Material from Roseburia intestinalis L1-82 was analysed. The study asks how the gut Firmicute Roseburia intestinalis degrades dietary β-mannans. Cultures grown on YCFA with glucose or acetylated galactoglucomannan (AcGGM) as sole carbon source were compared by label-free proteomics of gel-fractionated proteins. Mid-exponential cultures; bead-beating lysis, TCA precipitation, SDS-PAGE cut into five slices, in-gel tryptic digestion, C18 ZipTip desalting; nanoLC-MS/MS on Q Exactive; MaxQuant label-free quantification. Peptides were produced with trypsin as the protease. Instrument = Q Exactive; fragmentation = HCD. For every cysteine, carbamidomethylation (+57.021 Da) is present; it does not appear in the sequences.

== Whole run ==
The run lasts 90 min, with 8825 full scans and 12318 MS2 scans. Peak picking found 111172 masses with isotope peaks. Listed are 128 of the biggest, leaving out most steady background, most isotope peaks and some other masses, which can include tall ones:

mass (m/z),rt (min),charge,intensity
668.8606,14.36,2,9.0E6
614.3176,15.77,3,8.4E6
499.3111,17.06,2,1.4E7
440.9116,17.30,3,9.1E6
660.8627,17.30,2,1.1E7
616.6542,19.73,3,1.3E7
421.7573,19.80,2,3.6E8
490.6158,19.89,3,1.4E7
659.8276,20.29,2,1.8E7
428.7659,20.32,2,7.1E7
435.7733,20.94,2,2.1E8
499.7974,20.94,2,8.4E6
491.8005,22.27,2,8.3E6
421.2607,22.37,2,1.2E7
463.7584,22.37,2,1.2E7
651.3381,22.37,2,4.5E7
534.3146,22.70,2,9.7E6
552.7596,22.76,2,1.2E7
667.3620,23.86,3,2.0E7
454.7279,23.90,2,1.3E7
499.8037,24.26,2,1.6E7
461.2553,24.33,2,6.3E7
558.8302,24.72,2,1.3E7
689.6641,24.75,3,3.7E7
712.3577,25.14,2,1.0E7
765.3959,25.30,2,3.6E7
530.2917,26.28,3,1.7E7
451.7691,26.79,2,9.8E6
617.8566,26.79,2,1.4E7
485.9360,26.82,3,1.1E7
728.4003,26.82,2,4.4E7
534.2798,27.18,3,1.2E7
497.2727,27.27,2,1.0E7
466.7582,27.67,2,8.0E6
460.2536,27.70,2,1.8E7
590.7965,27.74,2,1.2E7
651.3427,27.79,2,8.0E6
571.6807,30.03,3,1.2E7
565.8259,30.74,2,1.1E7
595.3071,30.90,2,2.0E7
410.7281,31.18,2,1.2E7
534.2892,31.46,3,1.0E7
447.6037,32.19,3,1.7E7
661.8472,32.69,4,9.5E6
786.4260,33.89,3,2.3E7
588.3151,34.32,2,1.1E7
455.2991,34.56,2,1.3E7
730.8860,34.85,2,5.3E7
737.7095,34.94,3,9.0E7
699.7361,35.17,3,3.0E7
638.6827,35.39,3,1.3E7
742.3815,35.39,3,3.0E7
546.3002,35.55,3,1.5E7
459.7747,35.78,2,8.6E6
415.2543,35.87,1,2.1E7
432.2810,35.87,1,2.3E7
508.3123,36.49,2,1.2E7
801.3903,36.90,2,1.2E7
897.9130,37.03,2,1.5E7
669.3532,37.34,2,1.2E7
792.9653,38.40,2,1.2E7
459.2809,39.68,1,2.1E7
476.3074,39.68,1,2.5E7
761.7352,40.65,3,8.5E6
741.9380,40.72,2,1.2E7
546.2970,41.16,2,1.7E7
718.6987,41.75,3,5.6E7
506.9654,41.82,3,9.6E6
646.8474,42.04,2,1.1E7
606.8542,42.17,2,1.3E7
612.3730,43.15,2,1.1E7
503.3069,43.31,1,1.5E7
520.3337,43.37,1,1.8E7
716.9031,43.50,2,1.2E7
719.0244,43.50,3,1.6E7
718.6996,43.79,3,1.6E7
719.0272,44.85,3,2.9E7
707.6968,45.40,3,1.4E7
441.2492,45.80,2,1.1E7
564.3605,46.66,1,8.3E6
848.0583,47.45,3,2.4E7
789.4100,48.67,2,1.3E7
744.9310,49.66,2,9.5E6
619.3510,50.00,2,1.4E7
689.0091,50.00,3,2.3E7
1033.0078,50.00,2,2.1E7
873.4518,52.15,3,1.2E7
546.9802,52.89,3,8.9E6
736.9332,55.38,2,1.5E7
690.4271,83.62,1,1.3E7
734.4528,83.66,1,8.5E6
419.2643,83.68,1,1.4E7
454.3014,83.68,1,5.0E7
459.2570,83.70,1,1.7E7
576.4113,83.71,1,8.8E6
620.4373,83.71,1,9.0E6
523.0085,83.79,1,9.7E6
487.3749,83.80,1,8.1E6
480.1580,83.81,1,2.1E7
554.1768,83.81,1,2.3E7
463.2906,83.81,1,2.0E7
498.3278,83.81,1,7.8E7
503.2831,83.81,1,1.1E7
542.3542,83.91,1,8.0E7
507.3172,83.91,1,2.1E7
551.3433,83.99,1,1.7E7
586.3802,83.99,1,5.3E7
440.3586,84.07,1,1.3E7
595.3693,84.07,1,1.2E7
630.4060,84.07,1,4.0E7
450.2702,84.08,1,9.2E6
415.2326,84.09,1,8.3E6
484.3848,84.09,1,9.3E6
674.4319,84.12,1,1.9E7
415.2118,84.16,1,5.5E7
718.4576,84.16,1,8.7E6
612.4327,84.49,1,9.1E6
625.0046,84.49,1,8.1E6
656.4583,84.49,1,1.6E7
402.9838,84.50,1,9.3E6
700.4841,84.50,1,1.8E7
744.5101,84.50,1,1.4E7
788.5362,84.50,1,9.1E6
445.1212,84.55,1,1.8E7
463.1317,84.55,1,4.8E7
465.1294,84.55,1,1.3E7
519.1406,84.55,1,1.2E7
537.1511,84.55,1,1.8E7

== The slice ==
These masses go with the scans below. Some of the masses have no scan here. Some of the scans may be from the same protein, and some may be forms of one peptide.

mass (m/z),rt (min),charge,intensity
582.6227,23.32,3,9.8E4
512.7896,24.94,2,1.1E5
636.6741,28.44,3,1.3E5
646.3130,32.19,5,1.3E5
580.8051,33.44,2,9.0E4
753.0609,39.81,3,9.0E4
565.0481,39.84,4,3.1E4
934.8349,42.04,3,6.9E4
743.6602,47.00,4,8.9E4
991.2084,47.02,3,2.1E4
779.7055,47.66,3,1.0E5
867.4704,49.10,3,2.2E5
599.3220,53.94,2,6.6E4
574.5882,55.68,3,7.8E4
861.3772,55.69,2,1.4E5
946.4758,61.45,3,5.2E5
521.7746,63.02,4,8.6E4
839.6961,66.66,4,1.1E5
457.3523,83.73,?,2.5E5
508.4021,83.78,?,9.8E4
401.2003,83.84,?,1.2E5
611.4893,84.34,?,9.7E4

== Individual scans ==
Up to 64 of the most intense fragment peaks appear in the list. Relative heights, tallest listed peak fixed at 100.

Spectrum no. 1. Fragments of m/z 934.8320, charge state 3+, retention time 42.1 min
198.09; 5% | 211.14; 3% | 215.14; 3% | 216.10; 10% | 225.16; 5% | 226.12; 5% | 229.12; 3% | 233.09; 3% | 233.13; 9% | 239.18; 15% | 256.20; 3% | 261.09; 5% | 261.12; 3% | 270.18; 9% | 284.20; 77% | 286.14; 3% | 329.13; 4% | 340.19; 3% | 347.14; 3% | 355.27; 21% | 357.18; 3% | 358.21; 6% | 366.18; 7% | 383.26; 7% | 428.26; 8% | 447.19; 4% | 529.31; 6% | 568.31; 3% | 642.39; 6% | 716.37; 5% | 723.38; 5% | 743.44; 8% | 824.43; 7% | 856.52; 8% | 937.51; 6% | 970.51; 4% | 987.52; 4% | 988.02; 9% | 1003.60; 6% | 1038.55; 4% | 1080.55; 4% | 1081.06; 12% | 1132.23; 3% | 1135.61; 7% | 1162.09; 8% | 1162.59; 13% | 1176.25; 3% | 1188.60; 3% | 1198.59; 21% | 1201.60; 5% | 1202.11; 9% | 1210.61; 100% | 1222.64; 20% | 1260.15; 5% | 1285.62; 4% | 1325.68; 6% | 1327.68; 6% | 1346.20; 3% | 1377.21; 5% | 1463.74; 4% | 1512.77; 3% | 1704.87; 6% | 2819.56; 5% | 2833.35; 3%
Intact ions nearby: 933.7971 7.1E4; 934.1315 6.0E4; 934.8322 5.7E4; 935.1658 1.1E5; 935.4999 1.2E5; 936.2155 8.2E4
Sequence: LGLVPYGEIRPQAADSPTLTYNTIGR
Estimated confidence: highly likely
Fragment matches:
  723.38 y6
  824.43 y7
  937.51 y8
  1038.55 y9
  1135.61 y10
  568.31 y10++
  1222.64 y11
  1704.87 y16
  987.52 y18++
  1080.55 y20++
  1162.09 y21++
  1210.61 y22++
  1260.15 y23++
  284.20 b3
  383.26 b4
  428.26 y4-H2O
  1201.60 y22-H2O++
  1202.11 y22-NH3++
  256.20 a3
  355.27 a4
  198.09 internal-NT-H2O
  215.14 internal-TL
  216.10 internal-NT
  226.12 internal-PQ
  233.13 internal-PY-CO
  261.12 internal-PY
  270.18 internal-GLV
  286.14 internal-SPT
  447.19 internal-PYGE
  716.37 internal-PYGEIR
  988.02 y18++ isotope
  1162.59 y21++ isotope

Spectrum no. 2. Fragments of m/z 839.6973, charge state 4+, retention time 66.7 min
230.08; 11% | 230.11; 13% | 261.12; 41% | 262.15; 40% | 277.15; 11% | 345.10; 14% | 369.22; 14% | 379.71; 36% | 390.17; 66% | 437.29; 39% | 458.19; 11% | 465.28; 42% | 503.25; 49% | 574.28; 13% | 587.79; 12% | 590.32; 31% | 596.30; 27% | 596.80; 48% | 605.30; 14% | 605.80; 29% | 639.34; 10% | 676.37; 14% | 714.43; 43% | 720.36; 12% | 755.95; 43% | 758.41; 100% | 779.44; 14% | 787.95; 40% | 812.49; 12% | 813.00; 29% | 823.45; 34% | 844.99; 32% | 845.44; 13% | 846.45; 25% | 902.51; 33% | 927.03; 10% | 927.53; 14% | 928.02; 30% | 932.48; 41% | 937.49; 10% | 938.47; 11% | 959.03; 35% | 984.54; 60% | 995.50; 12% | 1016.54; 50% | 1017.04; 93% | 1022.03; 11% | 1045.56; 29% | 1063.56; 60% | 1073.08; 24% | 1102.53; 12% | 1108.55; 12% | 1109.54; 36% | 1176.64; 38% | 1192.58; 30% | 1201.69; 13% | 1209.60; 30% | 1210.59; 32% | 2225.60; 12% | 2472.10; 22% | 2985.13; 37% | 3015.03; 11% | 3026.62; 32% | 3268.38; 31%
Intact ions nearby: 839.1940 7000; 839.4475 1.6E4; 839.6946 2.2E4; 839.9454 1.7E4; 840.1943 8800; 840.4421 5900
Sequence: none found

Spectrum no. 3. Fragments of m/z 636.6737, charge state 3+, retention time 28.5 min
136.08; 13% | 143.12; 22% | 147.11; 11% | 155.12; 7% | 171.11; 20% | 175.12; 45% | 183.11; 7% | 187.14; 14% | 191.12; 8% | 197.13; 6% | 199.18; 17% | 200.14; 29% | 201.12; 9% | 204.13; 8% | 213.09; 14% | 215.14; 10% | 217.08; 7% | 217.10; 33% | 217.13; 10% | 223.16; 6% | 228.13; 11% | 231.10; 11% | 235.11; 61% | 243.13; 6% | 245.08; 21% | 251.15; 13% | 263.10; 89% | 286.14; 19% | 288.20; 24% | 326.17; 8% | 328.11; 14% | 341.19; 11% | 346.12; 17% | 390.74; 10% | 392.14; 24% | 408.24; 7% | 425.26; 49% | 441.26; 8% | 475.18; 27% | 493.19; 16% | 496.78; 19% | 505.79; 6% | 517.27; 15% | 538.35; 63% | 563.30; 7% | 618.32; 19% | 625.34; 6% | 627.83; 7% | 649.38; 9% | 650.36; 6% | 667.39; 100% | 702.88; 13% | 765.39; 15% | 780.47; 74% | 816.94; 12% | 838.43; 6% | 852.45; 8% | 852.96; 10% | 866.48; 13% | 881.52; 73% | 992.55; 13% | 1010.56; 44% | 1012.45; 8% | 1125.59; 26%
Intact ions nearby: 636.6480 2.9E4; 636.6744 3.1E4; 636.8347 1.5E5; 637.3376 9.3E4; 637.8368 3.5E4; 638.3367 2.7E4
Sequence: not identified
A peptide near this m/z would explain some peaks: FDETIELHIR/2 at m/z 636.83, with y1 175.12, b2 263.10, y2 288.20, b3 392.14, y3 425.26, b4 493.19, y4 538.35, y5 667.39, y6 780.47, y7 881.52, y8 1010.56, y9 1125.59

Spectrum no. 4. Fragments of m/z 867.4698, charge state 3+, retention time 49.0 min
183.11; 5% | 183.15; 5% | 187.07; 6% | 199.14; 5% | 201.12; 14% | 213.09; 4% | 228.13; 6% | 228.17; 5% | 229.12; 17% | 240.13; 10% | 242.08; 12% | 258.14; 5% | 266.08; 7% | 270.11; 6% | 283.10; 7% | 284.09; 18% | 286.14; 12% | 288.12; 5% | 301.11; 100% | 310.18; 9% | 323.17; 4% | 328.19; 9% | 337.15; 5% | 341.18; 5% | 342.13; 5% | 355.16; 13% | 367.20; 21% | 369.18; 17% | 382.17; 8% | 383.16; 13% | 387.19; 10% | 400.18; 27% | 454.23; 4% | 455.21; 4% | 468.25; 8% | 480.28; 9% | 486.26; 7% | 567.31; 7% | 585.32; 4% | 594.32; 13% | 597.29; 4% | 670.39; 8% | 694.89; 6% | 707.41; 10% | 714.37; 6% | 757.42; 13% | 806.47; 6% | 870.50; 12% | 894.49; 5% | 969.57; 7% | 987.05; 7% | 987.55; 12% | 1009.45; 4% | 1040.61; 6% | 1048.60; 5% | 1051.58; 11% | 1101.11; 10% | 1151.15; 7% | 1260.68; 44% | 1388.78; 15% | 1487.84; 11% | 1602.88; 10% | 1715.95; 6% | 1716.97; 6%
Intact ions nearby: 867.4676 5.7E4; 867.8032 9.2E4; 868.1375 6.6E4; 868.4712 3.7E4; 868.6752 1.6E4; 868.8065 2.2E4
Sequence: NGEVVEGTVIDVKPDEIVLNIGYK
Estimated confidence: almost certain
Fragment matches:
  310.18 y2
  367.20 y3
  480.28 y4
  594.32 y5
  707.41 y6
  806.47 y7
  1048.60 y9
  1260.68 y11
  1388.78 y12
  694.89 y12++
  1487.84 y13
  1602.88 y14
  1715.95 y15
  987.05 y18++
  1051.58 y19++
  1101.11 y20++
  301.11 b3
  400.18 b4
  283.10 b3-H2O
  284.09 b3-NH3
  382.17 b4-H2O
  383.16 b4-NH3
  183.11 internal-TV-H2O
  187.07 internal-GE
  199.14 internal-VV
  201.12 internal-TV
  213.09 internal-PD
  228.13 internal-LN
  228.17 internal-VK
  229.12 internal-EV
  240.13 internal-GTV-H2O
  258.14 internal-GTV
  270.11 internal-EGT-H2O
  286.14 internal-GEV
  288.12 internal-EGT
  328.19 internal-EVV
  341.18 internal-KPD
  342.13 internal-PDE
  387.19 internal-VEGT
  455.21 internal-PDEI
  987.55 y18++ isotope

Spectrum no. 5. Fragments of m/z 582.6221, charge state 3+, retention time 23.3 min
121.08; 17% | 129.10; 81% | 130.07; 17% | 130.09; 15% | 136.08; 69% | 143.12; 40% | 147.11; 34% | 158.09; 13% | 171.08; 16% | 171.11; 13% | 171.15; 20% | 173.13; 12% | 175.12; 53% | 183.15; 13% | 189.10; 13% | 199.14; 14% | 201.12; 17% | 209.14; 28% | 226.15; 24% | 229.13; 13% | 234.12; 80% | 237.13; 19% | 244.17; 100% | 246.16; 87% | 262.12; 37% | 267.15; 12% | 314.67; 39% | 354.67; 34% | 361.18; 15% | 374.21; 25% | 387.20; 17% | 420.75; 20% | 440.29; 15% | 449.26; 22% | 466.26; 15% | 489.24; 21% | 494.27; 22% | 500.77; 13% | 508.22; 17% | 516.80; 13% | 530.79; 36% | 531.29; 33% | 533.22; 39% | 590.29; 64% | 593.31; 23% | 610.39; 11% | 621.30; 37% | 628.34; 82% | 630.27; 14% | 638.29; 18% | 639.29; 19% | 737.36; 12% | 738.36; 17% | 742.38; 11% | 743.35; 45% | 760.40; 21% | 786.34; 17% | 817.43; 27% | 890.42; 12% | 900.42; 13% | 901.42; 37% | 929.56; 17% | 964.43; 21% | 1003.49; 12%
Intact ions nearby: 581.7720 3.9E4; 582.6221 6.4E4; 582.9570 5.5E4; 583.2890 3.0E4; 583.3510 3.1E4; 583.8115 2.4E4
Sequence: KSDSDPIFNNPGIDAR
Estimated confidence: almost certain
Fragment matches:
  175.12 y1
  246.16 y2
  361.18 y3
  531.29 y5
  628.34 y6
  314.67 y6++
  742.38 y7
  1003.49 y9
  533.22 b5
  630.27 b6
  743.35 b7
  890.42 b8
  158.09 y1-NH3
  229.13 y2-NH3
  489.24 internal-IFNN

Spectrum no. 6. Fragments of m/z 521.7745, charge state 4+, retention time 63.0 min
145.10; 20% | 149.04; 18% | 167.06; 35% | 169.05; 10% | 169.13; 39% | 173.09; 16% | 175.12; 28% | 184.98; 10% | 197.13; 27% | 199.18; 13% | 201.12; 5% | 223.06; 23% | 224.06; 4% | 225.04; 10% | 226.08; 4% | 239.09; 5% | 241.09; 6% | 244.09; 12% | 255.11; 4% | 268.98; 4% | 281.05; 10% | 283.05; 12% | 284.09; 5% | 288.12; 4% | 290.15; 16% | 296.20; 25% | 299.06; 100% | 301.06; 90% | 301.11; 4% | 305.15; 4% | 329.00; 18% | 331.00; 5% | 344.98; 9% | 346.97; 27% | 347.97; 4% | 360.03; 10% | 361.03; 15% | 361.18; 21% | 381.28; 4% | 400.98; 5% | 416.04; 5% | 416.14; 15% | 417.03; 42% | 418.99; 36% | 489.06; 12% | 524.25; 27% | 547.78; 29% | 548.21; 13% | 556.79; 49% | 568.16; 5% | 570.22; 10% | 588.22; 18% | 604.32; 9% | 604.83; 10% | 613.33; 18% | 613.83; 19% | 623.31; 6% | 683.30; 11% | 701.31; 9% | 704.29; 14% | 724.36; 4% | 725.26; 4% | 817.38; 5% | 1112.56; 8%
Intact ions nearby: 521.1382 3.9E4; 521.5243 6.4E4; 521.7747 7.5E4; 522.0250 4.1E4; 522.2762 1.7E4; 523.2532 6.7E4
Sequence: unidentified

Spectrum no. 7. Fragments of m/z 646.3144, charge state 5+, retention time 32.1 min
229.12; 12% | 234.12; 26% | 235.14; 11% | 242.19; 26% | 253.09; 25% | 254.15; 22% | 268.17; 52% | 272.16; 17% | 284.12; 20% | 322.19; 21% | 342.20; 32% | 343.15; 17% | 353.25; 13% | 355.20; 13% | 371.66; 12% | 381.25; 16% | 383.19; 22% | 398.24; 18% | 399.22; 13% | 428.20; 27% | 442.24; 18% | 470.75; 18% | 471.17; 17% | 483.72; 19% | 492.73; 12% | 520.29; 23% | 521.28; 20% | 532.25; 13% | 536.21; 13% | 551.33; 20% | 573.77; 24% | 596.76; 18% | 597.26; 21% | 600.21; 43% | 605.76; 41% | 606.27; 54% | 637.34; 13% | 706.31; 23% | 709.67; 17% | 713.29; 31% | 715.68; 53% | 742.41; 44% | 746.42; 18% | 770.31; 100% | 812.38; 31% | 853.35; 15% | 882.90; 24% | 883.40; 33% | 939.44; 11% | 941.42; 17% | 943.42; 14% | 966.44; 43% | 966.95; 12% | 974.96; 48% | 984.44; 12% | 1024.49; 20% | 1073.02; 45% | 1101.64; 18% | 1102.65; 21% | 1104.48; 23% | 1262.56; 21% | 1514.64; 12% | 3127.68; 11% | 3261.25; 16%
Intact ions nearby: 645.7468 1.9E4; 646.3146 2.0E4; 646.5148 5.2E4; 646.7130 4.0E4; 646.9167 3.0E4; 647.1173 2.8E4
Sequence: no peptide assigned

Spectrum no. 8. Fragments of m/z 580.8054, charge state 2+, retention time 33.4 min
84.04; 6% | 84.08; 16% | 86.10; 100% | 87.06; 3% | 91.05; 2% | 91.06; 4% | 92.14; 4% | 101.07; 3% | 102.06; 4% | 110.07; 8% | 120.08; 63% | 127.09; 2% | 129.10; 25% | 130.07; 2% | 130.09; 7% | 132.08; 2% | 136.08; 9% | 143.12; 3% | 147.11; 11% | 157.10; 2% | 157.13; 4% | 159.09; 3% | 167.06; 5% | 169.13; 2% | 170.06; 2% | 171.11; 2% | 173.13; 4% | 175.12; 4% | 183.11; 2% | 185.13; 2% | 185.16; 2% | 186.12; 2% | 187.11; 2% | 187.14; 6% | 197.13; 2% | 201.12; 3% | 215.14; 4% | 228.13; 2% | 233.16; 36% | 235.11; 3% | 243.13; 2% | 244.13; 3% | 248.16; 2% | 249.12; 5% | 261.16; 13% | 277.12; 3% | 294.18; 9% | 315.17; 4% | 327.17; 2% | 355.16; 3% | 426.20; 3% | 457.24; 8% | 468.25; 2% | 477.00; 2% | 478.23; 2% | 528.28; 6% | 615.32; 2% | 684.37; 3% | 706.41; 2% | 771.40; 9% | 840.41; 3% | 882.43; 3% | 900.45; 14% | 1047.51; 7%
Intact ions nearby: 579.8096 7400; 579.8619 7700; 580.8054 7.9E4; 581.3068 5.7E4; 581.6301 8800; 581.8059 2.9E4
Sequence: IFESGVAYFK
Estimated confidence: almost certain
Fragment matches:
  147.11 y1
  294.18 y2
  457.24 y3
  528.28 y4
  684.37 y6
  771.40 y7
  900.45 y8
  1047.51 y9
  261.16 b2
  129.10 y1-H2O
  130.09 y1-NH3
  882.43 y8-H2O
  233.16 a2
  143.12 internal-VA-CO
  157.10 internal-GV
  171.11 internal-VA
  228.13 internal-GVA
  235.11 internal-AY
  244.13 internal-SGV
  249.12 internal-FE-CO
  277.12 internal-FE
  315.17 internal-SGVA
  84.04 imm E-H2O
  84.08 imm K-NH3
  86.10 imm L/I
  102.06 imm E
  120.08 imm F
  136.08 imm Y

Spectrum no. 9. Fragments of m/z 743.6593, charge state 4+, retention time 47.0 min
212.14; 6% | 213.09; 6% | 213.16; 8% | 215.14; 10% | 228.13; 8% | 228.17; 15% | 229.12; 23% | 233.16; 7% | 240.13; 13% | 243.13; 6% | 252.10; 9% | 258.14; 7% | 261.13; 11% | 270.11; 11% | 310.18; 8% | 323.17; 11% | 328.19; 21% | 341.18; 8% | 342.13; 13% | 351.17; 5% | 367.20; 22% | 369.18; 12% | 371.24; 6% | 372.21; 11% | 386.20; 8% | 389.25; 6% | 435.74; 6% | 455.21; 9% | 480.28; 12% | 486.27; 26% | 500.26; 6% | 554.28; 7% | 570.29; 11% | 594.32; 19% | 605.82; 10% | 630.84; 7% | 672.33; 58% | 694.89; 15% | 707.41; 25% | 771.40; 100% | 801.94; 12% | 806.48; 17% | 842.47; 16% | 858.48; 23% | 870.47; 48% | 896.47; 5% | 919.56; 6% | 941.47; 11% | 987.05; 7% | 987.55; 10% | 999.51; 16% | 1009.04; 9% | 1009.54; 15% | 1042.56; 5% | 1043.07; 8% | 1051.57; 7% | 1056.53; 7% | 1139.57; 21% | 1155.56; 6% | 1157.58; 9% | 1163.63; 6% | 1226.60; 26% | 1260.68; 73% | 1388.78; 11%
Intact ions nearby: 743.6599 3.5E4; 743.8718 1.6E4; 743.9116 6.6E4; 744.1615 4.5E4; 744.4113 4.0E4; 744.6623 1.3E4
Relative to scan 4, the neutral mass is about 371.22 Da heavier. Shared peaks include scan 4's y5, y6, y7, y11, y12, y12++, y18++ and y19++. Shifted by that mass: that scan's b3 to 672.33 (b6 here), b4 to 771.40 (b7 here).
Sequence: TIRN(+0.98)GEVVEGTVIDVKPDEIVLNIGYK
Estimated confidence: almost certain
Fragment matches:
  310.18 y2
  367.20 y3
  480.28 y4
  594.32 y5
  707.41 y6
  806.48 y7
  919.56 y8
  1163.63 y10
  1260.68 y11
  630.84 y11++
  1388.78 y12
  694.89 y12++
  801.94 y14++
  858.48 y15++
  987.05 y18++
  1051.57 y19++
  215.14 b2
  371.24 b3
  486.27 b4
  672.33 b6
  771.40 b7
  386.20 b7++
  870.47 b8
  435.74 b8++
  999.51 b9
  500.26 b9++
  1056.53 b10
  1157.58 b11
  1042.56 y19-H2O++
  1043.07 y19-NH3++
  1139.57 b11-H2O
  570.29 b11-H2O++
  896.47 b17-NH3++
  842.47 a8
  213.09 internal-PD
  213.16 internal-VI
  228.13 internal-LN
  228.17 internal-VK
  229.12 internal-EV
  240.13 internal-GTV-H2O
  243.13 internal-EI
  258.14 internal-GTV
  328.19 internal-EVV
  341.18 internal-KPD
  342.13 internal-PDE
  455.21 internal-PDEI
  554.28 internal-PDEIV
  987.55 y18++ isotope

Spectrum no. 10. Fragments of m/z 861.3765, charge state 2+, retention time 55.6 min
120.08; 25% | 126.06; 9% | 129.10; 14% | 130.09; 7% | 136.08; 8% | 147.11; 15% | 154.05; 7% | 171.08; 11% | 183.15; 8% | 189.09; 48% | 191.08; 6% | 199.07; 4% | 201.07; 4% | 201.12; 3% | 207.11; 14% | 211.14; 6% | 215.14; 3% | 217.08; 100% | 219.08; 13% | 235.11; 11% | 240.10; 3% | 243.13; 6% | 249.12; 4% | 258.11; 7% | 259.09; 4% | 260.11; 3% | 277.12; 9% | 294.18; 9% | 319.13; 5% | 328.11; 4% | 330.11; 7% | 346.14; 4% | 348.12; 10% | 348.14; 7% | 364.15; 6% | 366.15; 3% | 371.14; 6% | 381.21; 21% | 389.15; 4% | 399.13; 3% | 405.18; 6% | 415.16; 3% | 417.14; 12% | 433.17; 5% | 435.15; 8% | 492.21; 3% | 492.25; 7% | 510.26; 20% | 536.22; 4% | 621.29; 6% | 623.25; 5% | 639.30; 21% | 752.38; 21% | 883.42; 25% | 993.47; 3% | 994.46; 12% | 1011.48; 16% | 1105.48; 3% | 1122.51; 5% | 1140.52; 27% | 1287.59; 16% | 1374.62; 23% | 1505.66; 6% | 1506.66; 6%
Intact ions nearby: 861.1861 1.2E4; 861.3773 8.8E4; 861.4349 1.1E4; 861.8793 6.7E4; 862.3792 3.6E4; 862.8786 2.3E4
Sequence: SEMSFEQMLEESFK
Estimated confidence: almost certain
Fragment matches:
  147.11 y1
  294.18 y2
  381.21 y3
  510.26 y4
  639.30 y5
  752.38 y6
  883.42 y7
  1011.48 y8
  1140.52 y9
  1287.59 y10
  1374.62 y11
  1505.66 y12
  217.08 b2
  348.12 b3
  435.15 b4
  129.10 y1-H2O
  130.09 y1-NH3
  492.25 y4-H2O
  621.29 y5-H2O
  993.47 y8-H2O
  994.46 y8-NH3
  1122.51 y9-H2O
  199.07 b2-H2O
  330.11 b3-H2O
  417.14 b4-H2O
  189.09 a2
  191.08 internal-MS-CO
  201.07 internal-MS-H2O
  207.11 internal-SF-CO
  215.14 internal-LE-CO
  219.08 internal-MS
  235.11 internal-SF
  240.10 internal-EQ-H2O
  243.13 internal-LE
  249.12 internal-FE-CO
  258.11 internal-EQ
  259.09 internal-EE
  260.11 internal-QM
  277.12 internal-FE
  346.14 internal-SFE-H2O
  348.14 internal-MSF-H2O
  364.15 internal-SFE
  366.15 internal-MSF
  371.14 internal-EQM-H2O
  389.15 internal-EQM
  405.18 internal-FEQ
  492.21 internal-SFEQ
  536.22 internal-FEQM
  120.08 imm F
  1506.66 y12 isotope

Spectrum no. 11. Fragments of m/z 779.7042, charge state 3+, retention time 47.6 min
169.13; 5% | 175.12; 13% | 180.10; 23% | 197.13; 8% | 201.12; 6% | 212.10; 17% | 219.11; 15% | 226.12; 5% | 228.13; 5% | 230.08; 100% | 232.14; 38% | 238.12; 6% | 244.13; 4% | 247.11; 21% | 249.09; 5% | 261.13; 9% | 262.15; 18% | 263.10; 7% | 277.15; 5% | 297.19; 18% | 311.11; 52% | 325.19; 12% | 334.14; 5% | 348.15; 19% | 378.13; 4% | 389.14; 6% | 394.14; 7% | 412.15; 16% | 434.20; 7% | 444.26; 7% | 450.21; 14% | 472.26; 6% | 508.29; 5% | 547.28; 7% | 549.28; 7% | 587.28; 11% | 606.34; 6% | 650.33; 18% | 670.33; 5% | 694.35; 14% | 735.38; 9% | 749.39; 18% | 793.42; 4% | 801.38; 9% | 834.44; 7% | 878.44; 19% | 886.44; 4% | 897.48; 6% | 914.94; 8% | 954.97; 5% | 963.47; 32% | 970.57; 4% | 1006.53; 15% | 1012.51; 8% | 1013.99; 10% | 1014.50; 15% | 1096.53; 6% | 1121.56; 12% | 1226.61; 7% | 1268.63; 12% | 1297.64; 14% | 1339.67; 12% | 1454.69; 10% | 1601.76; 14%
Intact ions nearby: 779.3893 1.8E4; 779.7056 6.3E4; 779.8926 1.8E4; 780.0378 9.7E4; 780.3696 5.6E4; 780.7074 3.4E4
Sequence: KFIQVDDSYFDDAVFIGDSR
Estimated confidence: highly likely
Fragment matches:
  175.12 y1
  262.15 y2
  434.20 y4
  547.28 y5
  694.35 y6
  793.42 y7
  1096.53 b9

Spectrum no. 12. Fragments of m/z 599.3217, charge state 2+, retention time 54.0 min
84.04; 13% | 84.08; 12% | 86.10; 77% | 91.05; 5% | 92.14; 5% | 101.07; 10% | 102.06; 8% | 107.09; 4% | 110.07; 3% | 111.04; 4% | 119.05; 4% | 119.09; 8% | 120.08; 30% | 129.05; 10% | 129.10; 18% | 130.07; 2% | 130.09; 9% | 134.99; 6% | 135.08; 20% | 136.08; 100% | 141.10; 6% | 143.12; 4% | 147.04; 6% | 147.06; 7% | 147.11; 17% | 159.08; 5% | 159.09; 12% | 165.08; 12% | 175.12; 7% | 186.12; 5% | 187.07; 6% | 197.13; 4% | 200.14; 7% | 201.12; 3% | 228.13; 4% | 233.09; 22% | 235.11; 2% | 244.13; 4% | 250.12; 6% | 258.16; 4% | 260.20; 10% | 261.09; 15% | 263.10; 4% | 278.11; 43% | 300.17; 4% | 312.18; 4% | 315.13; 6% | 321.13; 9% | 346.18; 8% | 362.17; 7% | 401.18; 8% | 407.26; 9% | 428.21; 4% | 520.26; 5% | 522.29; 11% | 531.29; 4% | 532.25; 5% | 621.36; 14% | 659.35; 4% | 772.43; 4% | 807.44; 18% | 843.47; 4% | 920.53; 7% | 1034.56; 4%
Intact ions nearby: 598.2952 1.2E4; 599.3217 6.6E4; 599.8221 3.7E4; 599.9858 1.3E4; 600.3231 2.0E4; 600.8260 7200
Sequence: YNIWVDFLK
Estimated confidence: almost certain
Fragment matches:
  147.11 y1
  260.20 y2
  407.26 y3
  522.29 y4
  621.36 y5
  807.44 y6
  920.53 y7
  1034.56 y8
  278.11 b2
  129.10 y1-H2O
  130.09 y1-NH3
  261.09 b2-NH3
  250.12 a2
  200.14 internal-NI-CO
  228.13 internal-NI
  235.11 internal-DF-CO
  263.10 internal-DF
  300.17 internal-IW
  362.17 internal-VDF
  401.18 internal-WVD
  84.08 imm K-NH3
  86.10 imm L/I
  120.08 imm F
  136.08 imm Y
  159.09 imm W

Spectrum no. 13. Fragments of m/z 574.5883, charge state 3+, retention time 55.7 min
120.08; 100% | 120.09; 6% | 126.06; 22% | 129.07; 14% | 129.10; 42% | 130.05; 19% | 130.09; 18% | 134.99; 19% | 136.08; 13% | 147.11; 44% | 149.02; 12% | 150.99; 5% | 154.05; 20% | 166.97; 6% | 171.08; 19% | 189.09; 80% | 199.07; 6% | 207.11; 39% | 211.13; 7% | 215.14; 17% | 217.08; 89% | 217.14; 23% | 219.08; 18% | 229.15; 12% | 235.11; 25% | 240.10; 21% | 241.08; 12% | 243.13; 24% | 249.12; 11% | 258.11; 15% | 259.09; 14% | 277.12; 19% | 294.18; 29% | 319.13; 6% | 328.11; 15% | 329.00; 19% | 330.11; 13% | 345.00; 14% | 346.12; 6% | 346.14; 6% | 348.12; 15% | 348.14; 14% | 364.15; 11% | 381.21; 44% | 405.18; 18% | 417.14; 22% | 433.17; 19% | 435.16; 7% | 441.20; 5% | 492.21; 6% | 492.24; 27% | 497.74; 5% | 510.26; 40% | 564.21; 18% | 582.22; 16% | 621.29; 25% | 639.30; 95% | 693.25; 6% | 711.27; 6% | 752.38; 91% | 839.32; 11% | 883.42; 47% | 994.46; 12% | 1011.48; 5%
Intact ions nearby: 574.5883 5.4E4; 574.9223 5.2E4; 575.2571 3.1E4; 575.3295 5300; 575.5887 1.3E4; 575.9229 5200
Same neutral mass as scan 10, in a different charge state and at about the same time. The peaks in common include that scan's y1, y2, y3, y4, y5, y6, y7 and y8.
Sequence: SEMSFEQMLEESFK
Estimated confidence: almost certain
Fragment matches:
  147.11 y1
  294.18 y2
  381.21 y3
  510.26 y4
  639.30 y5
  752.38 y6
  883.42 y7
  1011.48 y8
  217.08 b2
  348.12 b3
  435.16 b4
  582.22 b5
  711.27 b6
  839.32 b7
  129.10 y1-H2O
  130.09 y1-NH3
  492.24 y4-H2O
  621.29 y5-H2O
  994.46 y8-NH3
  199.07 b2-H2O
  330.11 b3-H2O
  417.14 b4-H2O
  564.21 b5-H2O
  693.25 b6-H2O
  189.09 a2
  207.11 internal-SF-CO
  215.14 internal-LE-CO
  219.08 internal-MS
  235.11 internal-SF
  240.10 internal-EQ-H2O
  241.08 internal-EE-H2O
  243.13 internal-LE
  249.12 internal-FE-CO
  258.11 internal-EQ
  259.09 internal-EE
  277.12 internal-FE
  328.11 internal-EES-H2O
  346.12 internal-EES
  346.14 internal-SFE-H2O
  364.15 internal-SFE
  405.18 internal-FEQ
  492.21 internal-SFEQ
  120.08 imm F

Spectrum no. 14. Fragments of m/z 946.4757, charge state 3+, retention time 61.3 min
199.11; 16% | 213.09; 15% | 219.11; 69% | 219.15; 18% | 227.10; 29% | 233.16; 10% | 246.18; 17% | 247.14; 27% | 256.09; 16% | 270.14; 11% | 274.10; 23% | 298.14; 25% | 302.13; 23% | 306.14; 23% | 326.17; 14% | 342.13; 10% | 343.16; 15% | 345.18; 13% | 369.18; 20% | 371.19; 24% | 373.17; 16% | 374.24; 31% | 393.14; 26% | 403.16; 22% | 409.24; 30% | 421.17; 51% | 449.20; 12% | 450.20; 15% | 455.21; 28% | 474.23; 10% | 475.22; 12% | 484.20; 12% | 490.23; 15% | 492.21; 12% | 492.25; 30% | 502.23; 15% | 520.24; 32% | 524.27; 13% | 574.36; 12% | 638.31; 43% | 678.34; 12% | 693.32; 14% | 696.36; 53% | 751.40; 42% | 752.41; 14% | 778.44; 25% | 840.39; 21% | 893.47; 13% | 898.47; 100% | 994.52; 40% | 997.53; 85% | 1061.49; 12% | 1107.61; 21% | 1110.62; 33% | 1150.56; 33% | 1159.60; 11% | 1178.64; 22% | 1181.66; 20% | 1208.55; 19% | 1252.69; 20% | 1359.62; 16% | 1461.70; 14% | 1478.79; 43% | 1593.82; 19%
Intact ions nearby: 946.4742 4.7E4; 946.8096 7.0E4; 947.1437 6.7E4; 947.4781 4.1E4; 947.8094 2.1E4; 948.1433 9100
Sequence: unidentified

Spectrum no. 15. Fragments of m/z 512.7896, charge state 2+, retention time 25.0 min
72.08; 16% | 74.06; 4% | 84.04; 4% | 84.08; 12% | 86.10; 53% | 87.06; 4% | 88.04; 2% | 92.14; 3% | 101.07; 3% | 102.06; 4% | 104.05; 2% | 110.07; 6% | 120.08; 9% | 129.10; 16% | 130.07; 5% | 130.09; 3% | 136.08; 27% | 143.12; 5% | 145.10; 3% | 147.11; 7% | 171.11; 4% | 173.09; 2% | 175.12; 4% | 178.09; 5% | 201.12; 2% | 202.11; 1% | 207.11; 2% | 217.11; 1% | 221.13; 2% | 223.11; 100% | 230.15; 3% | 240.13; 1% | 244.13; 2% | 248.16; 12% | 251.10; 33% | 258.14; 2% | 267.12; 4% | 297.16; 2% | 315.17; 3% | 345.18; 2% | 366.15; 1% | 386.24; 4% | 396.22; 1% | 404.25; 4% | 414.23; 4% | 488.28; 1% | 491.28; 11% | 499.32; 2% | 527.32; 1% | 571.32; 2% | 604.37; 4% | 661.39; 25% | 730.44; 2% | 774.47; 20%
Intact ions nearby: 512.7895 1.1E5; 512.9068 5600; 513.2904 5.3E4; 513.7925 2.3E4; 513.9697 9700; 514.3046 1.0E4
Sequence: SYLGISGVTK
Estimated confidence: almost certain
Fragment matches:
  147.11 y1
  248.16 y2
  404.25 y4
  491.28 y5
  604.37 y6
  661.39 y7
  774.47 y8
  251.10 b2
  129.10 y1-H2O
  130.09 y1-NH3
  230.15 y2-H2O
  386.24 y4-H2O
  223.11 a2
  143.12 internal-LG-CO
  171.11 internal-LG
  201.12 internal-IS
  240.13 internal-GIS-H2O
  244.13 internal-SGV
  258.14 internal-GIS
  315.17 internal-GISG
  345.18 internal-SGVT
  72.08 imm V
  74.06 imm T
  84.08 imm K-NH3
  86.10 imm L/I
  136.08 imm Y

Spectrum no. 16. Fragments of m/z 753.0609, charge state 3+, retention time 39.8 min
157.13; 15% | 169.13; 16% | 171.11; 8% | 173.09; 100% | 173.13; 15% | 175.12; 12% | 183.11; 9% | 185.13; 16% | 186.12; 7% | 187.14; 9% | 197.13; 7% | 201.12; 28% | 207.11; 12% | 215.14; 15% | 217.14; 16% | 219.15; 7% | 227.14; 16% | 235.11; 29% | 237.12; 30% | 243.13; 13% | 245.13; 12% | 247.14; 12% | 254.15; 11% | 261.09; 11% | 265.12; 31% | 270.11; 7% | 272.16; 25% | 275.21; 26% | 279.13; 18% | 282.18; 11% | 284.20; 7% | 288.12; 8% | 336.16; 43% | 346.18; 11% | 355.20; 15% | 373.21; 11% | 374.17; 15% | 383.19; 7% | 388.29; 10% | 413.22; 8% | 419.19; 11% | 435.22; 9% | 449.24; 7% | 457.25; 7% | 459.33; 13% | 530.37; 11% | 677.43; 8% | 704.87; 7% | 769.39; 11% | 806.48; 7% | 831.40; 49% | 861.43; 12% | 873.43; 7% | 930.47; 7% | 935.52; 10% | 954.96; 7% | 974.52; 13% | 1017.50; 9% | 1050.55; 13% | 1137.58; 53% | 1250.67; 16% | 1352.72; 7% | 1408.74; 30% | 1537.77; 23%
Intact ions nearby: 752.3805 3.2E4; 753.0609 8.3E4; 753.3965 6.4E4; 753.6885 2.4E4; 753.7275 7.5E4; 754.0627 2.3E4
Sequence: TAVTYAIEGTISDEEFAAIKK
Estimated confidence: almost certain
Fragment matches:
  275.21 y2
  388.29 y3
  459.33 y4
  530.37 y5
  677.43 y6
  806.48 y7
  935.52 y8
  1050.55 y9
  1137.58 y10
  1250.67 y11
  1408.74 y13
  704.87 y13++
  1537.77 y14
  769.39 y14++
  173.09 b2
  272.16 b3
  373.21 b4
  254.15 b3-H2O
  355.20 b4-H2O
  270.11 internal-EGT-H2O
  288.12 internal-EGT
  336.16 internal-TYA
  419.19 internal-EFAA
  435.22 internal-AVTY
  449.24 internal-TYAI

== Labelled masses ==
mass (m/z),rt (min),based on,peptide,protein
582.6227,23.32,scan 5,KSDSDPIFNNPGIDAR,SGNH hydrolase-type esterase domain-containing protein (C7GDS4)
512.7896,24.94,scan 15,SYLGISGVTK,Phosphoribosylformylglycinamidine synthase (C7GDN9)
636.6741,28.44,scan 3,unlabelled,-
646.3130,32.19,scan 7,unlabelled,-
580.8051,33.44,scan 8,IFESGVAYFK,Phosphoribosylformylglycinamidine synthase (C7GDN9)
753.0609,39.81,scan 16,TAVTYAIEGTISDEEFAAIKK,Phosphoribosylformylglycinamidine synthase (C7GDN9)
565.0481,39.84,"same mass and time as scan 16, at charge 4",TAVTYAIEGTISDEEFAAIKK,Phosphoribosylformylglycinamidine synthase (C7GDN9)
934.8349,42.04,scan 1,LGLVPYGEIRPQAADSPTLTYNTIGR,Phosphoribosylformylglycinamidine synthase (C7GDN9)
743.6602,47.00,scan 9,TIRN(+0.98)GEVVEGTVIDVKPDEIVLNIGYK,rps1
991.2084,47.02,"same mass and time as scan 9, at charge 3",TIRN(+0.98)GEVVEGTVIDVKPDEIVLNIGYK,rps1
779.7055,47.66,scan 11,KFIQVDDSYFDDAVFIGDSR,SGNH hydrolase-type esterase domain-containing protein (C7GDS4)
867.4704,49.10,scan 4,NGEVVEGTVIDVKPDEIVLNIGYK,rps1
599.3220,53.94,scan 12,YNIWVDFLK,SGNH hydrolase-type esterase domain-containing protein (C7GDS4)
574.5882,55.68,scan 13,SEMSFEQMLEESFK,rps1
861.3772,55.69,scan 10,SEMSFEQMLEESFK,rps1
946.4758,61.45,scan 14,unlabelled,-
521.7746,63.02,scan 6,unlabelled,-
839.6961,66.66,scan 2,unlabelled,-
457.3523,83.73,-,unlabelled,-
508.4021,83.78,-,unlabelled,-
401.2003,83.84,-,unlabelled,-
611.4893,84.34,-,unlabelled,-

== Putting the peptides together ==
- Scans 1, 8, 15 and 16: 4 peptides of Phosphoribosylformylglycinamidine synthase (ROSINTL182_08040, C7GDN9). These scans cover residues 37-46, 125-145, 1126-1151 and 1267-1276 of its 1276 residues.
- Scans 4, 9, 10 and 13: 3 peptides of 30S ribosomal protein S1 (rps1, C7GDH9). These scans cover residues 2-42 of its 374 residues.
- Scans 5, 11 and 12: 3 peptides of SGNH hydrolase-type esterase domain-containing protein (ROSINTL182_08076, C7GDS4). These scans cover residues 107-126, 228-243 and 288-296 of its 303 residues.